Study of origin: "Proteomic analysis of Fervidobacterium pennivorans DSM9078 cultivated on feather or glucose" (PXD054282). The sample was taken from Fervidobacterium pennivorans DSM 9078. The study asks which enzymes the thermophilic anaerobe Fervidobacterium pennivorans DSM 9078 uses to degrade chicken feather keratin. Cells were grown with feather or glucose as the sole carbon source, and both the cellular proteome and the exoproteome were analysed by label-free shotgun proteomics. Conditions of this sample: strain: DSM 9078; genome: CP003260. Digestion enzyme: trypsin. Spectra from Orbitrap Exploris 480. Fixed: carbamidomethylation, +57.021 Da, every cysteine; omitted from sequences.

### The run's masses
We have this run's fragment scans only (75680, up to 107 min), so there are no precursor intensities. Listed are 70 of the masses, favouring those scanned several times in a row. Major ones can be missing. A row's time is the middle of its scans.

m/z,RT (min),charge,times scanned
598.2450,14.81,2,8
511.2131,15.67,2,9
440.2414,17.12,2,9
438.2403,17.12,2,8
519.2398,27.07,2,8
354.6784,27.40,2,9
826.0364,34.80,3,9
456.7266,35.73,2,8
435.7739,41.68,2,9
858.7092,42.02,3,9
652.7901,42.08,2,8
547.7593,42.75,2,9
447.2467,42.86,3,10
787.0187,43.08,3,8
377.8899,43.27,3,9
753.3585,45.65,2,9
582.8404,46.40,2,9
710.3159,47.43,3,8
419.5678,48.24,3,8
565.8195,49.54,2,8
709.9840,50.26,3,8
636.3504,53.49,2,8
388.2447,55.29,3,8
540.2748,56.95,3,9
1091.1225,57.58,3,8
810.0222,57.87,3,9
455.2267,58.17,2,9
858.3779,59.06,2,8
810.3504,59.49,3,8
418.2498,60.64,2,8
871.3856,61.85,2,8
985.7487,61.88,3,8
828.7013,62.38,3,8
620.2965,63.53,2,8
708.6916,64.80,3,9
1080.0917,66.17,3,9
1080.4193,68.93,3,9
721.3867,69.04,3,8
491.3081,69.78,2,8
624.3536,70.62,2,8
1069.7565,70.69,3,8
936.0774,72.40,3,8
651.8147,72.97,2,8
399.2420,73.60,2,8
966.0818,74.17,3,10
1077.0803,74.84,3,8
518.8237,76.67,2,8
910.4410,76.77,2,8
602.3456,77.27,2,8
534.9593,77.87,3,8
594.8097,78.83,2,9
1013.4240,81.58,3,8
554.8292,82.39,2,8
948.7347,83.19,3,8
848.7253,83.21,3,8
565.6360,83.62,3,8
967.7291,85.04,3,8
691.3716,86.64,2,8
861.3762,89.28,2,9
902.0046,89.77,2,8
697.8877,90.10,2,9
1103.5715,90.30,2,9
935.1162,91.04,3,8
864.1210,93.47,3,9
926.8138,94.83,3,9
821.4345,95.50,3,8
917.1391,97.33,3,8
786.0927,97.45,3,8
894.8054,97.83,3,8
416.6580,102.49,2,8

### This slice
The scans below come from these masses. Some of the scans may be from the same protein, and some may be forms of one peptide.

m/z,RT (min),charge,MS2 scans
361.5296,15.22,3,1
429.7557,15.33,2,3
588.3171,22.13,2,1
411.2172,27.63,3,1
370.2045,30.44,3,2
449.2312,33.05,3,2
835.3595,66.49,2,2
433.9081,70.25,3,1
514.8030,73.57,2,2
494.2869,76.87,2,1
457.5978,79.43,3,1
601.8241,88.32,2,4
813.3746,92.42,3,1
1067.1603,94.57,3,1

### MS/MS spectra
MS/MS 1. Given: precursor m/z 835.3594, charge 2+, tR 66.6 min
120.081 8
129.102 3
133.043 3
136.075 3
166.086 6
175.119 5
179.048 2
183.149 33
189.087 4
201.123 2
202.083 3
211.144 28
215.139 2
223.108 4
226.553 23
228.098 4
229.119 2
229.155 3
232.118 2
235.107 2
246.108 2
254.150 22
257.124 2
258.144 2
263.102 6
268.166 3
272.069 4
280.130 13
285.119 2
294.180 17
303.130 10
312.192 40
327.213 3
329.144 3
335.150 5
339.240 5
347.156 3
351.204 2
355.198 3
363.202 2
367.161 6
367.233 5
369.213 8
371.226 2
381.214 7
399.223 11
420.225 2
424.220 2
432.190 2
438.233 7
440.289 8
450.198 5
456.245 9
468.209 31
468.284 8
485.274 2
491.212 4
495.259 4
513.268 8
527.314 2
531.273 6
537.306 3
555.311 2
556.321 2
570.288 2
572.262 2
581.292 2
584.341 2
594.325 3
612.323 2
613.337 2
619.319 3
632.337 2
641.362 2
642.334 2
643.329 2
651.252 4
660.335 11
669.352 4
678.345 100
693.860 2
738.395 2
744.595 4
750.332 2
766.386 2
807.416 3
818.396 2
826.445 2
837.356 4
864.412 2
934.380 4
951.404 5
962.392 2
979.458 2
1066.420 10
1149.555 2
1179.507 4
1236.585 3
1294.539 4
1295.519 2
Putative peptide: unidentified

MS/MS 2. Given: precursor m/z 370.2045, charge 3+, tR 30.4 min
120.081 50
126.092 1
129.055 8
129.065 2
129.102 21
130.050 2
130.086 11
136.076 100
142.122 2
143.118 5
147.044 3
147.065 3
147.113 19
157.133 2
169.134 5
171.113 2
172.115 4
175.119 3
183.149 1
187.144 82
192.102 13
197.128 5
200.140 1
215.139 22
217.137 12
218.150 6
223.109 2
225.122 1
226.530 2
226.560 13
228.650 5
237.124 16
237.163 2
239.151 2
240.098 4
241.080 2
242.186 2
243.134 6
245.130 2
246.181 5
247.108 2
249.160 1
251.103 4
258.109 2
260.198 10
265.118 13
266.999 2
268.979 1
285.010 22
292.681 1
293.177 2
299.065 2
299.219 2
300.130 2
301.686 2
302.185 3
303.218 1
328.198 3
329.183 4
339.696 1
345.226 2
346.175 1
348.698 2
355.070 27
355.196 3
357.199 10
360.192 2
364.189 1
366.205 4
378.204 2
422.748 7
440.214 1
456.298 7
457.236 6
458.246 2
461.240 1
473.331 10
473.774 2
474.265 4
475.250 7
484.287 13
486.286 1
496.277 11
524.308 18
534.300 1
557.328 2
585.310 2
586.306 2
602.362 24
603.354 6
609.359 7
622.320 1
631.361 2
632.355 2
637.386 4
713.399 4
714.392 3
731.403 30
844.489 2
Putative peptide: YTLEEGLRK 95%
Assignments:
* 129.10 = y1-18
* 130.09 = y1-17
* 136.08 = Y immonium
* 147.11 = y1
* 200.14 = y3-17(2+)
* 228.65 = y4-17(2+)
* 237.12 = a2
* 237.16 = y4(2+)
* 247.11 = b2-18
* 265.12 = b2
* 292.68 = y5-18(2+)
* 301.69 = y5(2+)
* 357.20 = y6-18(2+)
* 360.19 = b3-18
* 366.21 = y6(2+)
* 378.20 = b3
* 422.75 = y7(2+)
* 602.36 = y5
* 713.40 = y6-18
* 731.40 = y6
* 844.49 = y7
Probable second peptide in the scan: VRDLFEQAK (3+, m/z 369.20): y2 218.15, y4 475.25, b4 484.29, y5 622.32, b5 631.36

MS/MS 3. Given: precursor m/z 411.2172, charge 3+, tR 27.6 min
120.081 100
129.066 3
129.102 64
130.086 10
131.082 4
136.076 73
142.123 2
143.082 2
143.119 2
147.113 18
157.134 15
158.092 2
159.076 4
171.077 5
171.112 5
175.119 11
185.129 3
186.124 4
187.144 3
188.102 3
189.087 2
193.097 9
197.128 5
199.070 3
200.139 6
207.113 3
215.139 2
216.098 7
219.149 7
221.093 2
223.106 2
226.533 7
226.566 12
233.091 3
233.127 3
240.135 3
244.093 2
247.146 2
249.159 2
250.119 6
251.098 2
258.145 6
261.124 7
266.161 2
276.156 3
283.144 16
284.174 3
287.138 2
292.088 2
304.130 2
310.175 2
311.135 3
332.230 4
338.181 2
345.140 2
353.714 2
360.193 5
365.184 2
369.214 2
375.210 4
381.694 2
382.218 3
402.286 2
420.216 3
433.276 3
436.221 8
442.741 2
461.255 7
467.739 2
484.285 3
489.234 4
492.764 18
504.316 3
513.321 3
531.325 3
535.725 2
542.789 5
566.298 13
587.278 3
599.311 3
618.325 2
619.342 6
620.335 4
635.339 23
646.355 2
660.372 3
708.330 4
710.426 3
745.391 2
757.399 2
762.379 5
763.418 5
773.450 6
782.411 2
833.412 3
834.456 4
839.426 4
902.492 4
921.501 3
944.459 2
Putative peptide: FYSAKPYVEK 99%
Assignments:
* 120.08 = F immonium
* 129.10 = y1-18
* 130.09 = y1-17
* 131.08 = int. SA-28
* 136.08 = Y immonium
* 147.11 = y1
* 159.08 = int. SA
* 200.14 = int. AK
* 233.13 = int. PY-28
* 258.15 = y2-18
* 261.12 = int. PY
* 276.16 = y2
* 283.14 = a2
* 311.14 = b2
* 360.19 = int. PYV
* 382.22 = y6(2+)
* 461.26 = y8(2+)
* 489.23 = int. PYVE
* 542.79 = y9(2+)
* 618.33 = y5-17
* 635.34 = y5
* 834.46 = y7
* 921.50 = y8

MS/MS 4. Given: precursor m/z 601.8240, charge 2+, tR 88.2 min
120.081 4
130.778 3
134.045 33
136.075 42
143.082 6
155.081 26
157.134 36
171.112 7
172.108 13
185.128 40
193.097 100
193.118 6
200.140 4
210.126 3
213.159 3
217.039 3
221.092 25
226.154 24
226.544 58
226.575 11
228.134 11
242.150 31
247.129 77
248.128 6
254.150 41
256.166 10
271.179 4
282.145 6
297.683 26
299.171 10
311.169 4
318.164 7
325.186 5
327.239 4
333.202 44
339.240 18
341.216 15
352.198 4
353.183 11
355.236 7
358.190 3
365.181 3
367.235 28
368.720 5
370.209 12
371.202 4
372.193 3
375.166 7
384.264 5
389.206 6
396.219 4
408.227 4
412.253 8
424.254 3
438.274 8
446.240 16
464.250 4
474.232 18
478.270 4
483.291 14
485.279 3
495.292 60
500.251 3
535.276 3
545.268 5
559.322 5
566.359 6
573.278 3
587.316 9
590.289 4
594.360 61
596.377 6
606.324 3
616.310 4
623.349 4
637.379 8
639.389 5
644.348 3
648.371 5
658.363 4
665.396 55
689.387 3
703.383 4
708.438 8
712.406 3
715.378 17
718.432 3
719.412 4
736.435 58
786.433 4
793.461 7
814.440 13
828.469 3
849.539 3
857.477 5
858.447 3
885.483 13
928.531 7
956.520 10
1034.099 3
Putative peptide: no peptide assigned

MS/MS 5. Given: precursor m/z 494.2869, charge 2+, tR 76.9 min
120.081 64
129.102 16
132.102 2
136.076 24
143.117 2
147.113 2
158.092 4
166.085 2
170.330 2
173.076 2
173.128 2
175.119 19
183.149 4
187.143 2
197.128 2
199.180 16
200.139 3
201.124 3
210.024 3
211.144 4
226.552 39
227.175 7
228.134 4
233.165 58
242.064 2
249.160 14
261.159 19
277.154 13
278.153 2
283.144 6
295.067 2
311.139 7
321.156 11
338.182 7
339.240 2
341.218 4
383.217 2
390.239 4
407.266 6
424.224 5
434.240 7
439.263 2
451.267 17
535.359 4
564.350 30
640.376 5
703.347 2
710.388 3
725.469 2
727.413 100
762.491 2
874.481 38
Putative peptide: IFYILYR 99%
Assignments:
* 120.08 = F immonium
* 136.08 = Y immonium
* 158.09 = y1-17
* 175.12 = y1
* 199.18 = int. IL-28
* 227.18 = int. IL
* 233.17 = a2
* 249.16 = int. YI-28
* 261.16 = b2
* 277.15 = int. YI
* 283.14 = int. FY-28
* 311.14 = int. FY
* 321.16 = y2-17
* 338.18 = y2
* 390.24 = int. YIL
* 424.22 = b3
* 434.24 = y3-17
* 451.27 = y3
* 564.35 = y4
* 710.39 = y5-17
* 727.41 = y5
* 874.48 = y6

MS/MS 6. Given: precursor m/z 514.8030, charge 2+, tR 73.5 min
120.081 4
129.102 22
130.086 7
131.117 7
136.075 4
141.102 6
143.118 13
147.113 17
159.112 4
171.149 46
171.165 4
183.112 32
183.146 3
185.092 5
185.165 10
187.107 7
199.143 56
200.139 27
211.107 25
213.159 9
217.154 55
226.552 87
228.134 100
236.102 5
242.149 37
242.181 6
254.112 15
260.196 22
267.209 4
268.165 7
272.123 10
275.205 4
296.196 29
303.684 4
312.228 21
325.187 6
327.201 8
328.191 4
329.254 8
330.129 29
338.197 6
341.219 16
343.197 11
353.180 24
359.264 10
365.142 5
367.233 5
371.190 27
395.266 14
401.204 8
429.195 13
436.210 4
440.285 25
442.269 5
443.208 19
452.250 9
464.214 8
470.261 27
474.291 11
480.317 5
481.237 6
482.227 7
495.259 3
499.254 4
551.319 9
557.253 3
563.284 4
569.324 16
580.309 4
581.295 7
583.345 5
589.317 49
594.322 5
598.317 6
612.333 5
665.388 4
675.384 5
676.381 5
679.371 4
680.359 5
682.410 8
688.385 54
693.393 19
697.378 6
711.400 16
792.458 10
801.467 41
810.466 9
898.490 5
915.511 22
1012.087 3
Putative peptide: LNIVDDVLK 99%
Assignments:
* 129.10 = y1-18
* 130.09 = y1-17
* 147.11 = y1
* 200.14 = a2
* 211.11 = b2-17
* 228.13 = b2
* 260.20 = y2
* 327.20 = int. NIV
* 330.13 = int. VDD
* 341.22 = b3
* 359.26 = y3
* 429.20 = int. VDDV
* 440.29 = b4
* 474.29 = y4
* 589.32 = y5
* 688.39 = y6
* 801.47 = y7
* 898.49 = y8-17
* 915.51 = y8

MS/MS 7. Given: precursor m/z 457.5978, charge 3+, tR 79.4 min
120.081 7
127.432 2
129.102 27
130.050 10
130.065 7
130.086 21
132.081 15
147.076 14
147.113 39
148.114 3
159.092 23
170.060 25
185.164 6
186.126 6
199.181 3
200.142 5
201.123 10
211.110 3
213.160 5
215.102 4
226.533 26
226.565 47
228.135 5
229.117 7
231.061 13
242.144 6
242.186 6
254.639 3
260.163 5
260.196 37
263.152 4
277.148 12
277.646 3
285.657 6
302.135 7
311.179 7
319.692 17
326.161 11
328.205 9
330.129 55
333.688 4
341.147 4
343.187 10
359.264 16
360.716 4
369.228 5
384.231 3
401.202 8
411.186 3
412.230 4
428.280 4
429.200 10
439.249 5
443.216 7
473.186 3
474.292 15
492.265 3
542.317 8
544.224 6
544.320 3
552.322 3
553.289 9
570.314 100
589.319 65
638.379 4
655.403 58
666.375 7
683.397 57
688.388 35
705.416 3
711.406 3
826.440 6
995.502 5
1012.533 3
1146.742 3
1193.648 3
Relative to scan 6, the neutral mass is about 342.18 Da heavier. Recurring here: scan 6's y1, y2, y3, y4, y5 and y6. Shifted by that mass: that scan's b2 to 570.31 (b4 here), b3 to 683.40 (b5 here).
Putative peptide: WRLNIVDDVLK 99%
Assignments:
* 129.10 = y1-18
* 130.09 = y1-17
* 147.11 = y1
* 159.09 = W immonium
* 185.16 = int. IV-28
* 213.16 = int. IV
* 215.10 = int. VD
* 228.14 = int. LN
* 231.06 = int. DD
* 242.19 = y2-18
* 260.20 = y2
* 277.15 = b4-17(2+)
* 285.66 = b4(2+)
* 326.16 = b2-17
* 330.13 = int. VDD
* 333.69 = b5-17(2+)
* 343.19 = b2
* 359.26 = y3
* 428.28 = a3
* 429.20 = int. VDDV
* 439.25 = b3-17
* 443.22 = int. IVDD
* 474.29 = y4
* 542.32 = a4
* 553.29 = b4-17
* 570.31 = b4
* 589.32 = y5
* 655.40 = a5
* 666.38 = b5-17
* 683.40 = b5
* 688.39 = y6
* 995.50 = b8-17

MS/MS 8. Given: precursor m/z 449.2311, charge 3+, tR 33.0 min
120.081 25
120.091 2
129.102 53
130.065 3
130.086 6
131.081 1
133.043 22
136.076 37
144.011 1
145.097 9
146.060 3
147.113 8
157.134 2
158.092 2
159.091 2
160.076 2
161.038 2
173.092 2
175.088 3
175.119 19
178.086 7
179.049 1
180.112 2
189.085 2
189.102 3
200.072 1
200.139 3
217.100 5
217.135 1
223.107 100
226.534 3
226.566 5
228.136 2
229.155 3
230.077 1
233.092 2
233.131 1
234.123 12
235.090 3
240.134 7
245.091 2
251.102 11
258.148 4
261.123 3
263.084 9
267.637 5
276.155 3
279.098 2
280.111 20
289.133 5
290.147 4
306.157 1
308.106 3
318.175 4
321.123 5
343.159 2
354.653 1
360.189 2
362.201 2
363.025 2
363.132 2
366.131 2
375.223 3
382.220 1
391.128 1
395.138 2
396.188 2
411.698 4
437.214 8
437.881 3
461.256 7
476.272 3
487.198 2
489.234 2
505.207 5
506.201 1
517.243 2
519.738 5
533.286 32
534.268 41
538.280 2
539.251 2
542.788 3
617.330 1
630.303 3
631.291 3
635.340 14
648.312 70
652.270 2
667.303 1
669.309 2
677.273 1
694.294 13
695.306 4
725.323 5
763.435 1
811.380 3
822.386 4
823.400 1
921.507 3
Against scan 3, this peptide measures about 114.04 Da heavier. Recurring here: that scan's y1, y2, y5, y6(2+), y8, y8(2+) and y9(2+).
Putative peptide: NFYSAKPYVEK 99%
Assignments:
* 120.08 = F immonium
* 129.10 = y1-18
* 130.09 = y1-17
* 136.08 = Y immonium
* 147.11 = y1
* 234.12 = a2
* 245.09 = b2-17
* 258.15 = y2-18
* 276.16 = y2
* 318.18 = y5(2+)
* 360.19 = int. PYV
* 375.22 = y3
* 382.22 = y6(2+)
* 396.19 = b7-17(2+)
* 461.26 = y8(2+)
* 489.23 = int. PYVE
* 542.79 = y9(2+)
* 617.33 = y5-18
* 635.34 = y5
* 763.44 = y6
* 921.51 = y8
Probable second peptide in the scan: CFSEKCPFDR (3+, m/z 449.19): y1 175.12, y2 290.15, b2 308.11, b3 395.14, y3 437.21, y4 534.27, y5 694.29

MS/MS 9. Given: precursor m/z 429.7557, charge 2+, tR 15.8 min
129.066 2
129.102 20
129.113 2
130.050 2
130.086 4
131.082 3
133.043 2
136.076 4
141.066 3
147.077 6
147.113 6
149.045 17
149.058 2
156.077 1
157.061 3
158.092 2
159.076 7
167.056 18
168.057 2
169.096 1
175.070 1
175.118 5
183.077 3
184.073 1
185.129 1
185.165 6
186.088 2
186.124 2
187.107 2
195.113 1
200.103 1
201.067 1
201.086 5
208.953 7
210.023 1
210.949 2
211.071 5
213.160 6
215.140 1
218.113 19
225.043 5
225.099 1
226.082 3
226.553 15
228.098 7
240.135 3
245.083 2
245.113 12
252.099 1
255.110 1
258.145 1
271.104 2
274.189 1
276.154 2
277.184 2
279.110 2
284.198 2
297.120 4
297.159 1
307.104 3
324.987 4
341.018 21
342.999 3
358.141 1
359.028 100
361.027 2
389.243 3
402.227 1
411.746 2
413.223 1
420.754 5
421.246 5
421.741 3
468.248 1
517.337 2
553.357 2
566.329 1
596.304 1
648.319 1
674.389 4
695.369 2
Putative peptide: not identified

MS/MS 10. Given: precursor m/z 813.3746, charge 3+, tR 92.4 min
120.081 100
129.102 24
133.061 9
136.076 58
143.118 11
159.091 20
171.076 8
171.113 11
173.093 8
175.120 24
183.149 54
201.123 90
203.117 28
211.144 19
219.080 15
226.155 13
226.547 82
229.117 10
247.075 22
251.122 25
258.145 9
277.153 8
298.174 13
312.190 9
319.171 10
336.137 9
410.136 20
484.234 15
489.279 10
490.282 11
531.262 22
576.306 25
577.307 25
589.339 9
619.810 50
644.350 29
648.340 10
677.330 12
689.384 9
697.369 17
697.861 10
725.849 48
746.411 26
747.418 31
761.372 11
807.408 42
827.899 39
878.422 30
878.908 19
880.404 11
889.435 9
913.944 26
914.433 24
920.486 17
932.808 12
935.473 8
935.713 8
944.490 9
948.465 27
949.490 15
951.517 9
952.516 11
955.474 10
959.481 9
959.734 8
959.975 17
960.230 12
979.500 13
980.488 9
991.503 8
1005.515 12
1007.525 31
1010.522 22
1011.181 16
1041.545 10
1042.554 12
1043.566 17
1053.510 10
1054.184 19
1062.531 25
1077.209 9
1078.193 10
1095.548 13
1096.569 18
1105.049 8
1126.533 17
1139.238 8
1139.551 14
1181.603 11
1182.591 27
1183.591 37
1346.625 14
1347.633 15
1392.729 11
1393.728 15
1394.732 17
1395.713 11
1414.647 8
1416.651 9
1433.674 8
Putative peptide: DMYIDQPYSGNFSLYLNQNR 90%
Assignments:
* 120.08 = F immonium
* 136.08 = Y immonium
* 175.12 = y1
* 219.08 = a2
* 247.08 = b2
* 410.14 = b3
* 531.26 = y4
* 644.35 = y5
* 807.41 = y6
* 827.90 = y14-18(2+)
* 920.49 = y7
* 1007.53 = y8

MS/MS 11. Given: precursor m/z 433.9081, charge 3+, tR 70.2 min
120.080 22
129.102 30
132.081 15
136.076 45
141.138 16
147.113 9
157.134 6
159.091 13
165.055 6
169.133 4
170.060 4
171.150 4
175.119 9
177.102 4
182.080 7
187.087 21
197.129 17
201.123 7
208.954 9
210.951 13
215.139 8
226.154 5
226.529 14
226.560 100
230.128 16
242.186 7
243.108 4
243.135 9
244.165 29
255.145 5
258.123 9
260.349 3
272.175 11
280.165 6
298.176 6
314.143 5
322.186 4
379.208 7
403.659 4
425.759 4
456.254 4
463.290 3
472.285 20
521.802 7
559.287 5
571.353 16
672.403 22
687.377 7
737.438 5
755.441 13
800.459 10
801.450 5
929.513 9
Putative peptide: AWIELKWEPK 99%
Assignments:
* 129.10 = y1-18
* 147.11 = y1
* 159.09 = W immonium
* 226.15 = y2-18
* 230.13 = a2
* 244.17 = y2
* 258.12 = b2
* 456.25 = y7-18(2+)
* 521.80 = y8(2+)
* 559.29 = y4
* 687.38 = y5
* 800.46 = y6
* 929.51 = y7

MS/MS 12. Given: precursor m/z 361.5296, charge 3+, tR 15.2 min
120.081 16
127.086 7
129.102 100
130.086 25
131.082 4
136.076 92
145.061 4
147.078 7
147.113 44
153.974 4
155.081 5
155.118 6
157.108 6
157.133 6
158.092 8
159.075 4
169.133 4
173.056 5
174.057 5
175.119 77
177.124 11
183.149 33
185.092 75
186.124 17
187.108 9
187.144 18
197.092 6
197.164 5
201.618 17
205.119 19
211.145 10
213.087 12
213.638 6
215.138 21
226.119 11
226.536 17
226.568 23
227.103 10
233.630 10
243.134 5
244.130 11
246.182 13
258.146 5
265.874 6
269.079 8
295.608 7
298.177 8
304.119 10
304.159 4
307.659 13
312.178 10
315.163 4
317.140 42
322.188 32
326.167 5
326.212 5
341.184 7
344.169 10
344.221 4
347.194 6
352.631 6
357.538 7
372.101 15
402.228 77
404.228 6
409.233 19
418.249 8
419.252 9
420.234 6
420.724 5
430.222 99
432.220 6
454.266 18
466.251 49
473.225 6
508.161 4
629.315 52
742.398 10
Putative peptide: KDPIYGPHR 99%
Assignments:
* 136.08 = Y immonium
* 157.11 = y1-18
* 158.09 = y1-17
* 175.12 = y1
* 205.12 = y3(2+)
* 226.12 = b2-18
* 227.10 = b2-17
* 233.63 = y4(2+)
* 244.13 = b2
* 312.18 = y2
* 315.16 = y5(2+)
* 341.18 = b3
* 409.23 = y3
* 420.23 = y7(2+)
* 454.27 = b4
* 466.25 = y4
* 629.32 = y5
* 742.40 = y6

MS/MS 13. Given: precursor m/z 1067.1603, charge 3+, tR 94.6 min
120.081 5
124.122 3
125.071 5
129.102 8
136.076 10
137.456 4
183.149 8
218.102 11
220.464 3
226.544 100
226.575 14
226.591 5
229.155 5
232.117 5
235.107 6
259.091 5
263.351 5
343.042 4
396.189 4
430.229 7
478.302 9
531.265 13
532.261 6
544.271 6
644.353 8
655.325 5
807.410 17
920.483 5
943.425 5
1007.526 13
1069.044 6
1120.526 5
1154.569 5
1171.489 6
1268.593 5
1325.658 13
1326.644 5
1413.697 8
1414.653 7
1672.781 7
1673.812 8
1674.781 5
Compared with scan 10, this peptide measures about 761.36 Da heavier. Recurring here: scan 10's y4, y5, y6, y7 and y8. Moved by the same mass: that scan's b3 to 1171.49 (b9 here).
Putative peptide: DFLEEKDMYIDQPYSGNFSLYLNQNR 90%
Assignments:
* 120.08 = F immonium
* 136.08 = Y immonium
* 235.11 = a2
* 531.27 = y4
* 644.35 = y5
* 807.41 = y6
* 920.48 = y7
* 1007.53 = y8
* 1171.49 = b9
* 1325.66 = y11
* 1672.78 = y14

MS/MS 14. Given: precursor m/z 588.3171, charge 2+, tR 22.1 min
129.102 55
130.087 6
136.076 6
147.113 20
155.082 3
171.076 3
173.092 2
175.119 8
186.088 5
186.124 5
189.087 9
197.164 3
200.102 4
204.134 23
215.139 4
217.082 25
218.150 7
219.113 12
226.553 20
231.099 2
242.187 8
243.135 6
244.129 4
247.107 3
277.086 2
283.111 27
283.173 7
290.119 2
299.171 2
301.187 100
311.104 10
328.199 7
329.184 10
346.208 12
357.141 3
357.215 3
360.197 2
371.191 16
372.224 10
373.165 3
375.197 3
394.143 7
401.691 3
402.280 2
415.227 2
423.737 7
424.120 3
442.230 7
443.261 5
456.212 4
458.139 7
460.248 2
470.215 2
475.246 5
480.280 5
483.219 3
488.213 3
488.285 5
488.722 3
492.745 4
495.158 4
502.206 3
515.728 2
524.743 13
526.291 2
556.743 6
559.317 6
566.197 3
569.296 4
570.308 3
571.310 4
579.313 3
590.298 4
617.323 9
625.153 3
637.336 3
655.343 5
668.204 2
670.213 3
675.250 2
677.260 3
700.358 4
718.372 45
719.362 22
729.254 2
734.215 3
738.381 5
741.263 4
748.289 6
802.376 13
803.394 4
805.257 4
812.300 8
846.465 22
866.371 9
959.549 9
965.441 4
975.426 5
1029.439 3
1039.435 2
Putative peptide: SELKTEIAER 99%
Assignments:
* 175.12 = y1
* 189.09 = a2
* 217.08 = b2
* 375.20 = y3
* 415.23 = y7-17(2+)
* 423.74 = y7(2+)
* 480.28 = y8(2+)
* 488.29 = y4
* 492.75 = b9-17(2+)
* 579.31 = precursor-18(2+)
* 617.32 = y5
* 700.36 = y6-18
* 718.37 = y6
* 846.47 = y7
* 959.55 = y8

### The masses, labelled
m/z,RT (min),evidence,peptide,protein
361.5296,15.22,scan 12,KDPIYGPHR,Nucleoside-diphosphate-sugar epimerase (H9UAI1)
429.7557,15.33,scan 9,unassigned,-
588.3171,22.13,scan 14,SELKTEIAER,"HAD-superfamily hydrolase, subfamily IIB (H9UEH4)"
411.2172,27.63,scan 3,FYSAKPYVEK,"HAD-superfamily hydrolase, subfamily IIB (H9UEH4)"
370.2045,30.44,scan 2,YTLEEGLRK,Nucleoside-diphosphate-sugar epimerase (H9UAI1)
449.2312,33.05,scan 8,NFYSAKPYVEK,"HAD-superfamily hydrolase, subfamily IIB (H9UEH4)"
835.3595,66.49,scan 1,unassigned,-
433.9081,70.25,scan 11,AWIELKWEPK,Nucleoside-diphosphate-sugar epimerase (H9UAI1)
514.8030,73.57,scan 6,LNIVDDVLK,"HAD-superfamily hydrolase, subfamily IIB (H9UEH4)"
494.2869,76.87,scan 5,IFYILYR,"HAD-superfamily hydrolase, subfamily IIB (H9UEH4)"
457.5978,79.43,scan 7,WRLNIVDDVLK,"HAD-superfamily hydrolase, subfamily IIB (H9UEH4)"
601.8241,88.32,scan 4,unassigned,-
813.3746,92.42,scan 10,DMYIDQPYSGNFSLYLNQNR,"HAD-superfamily hydrolase, subfamily IIB (H9UEH4)"
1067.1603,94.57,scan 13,DFLEEKDMYIDQPYSGNFSLYLNQNR,"HAD-superfamily hydrolase, subfamily IIB (H9UEH4)"

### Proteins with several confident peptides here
- Scans 2, 11 and 12: 3 peptides of Nucleoside-diphosphate-sugar epimerase (Ferpe_0384, H9UAI1). These scans cover residues 260-268 and 282-300 of its 311 residues.
- Scans 3, 5, 6, 7, 8, 10, 13 and 14: 8 peptides of HAD-superfamily hydrolase, subfamily IIB (Ferpe_1868, H9UEH4). These scans cover residues 45-55, 82-91 and 101-144 of its 278 residues.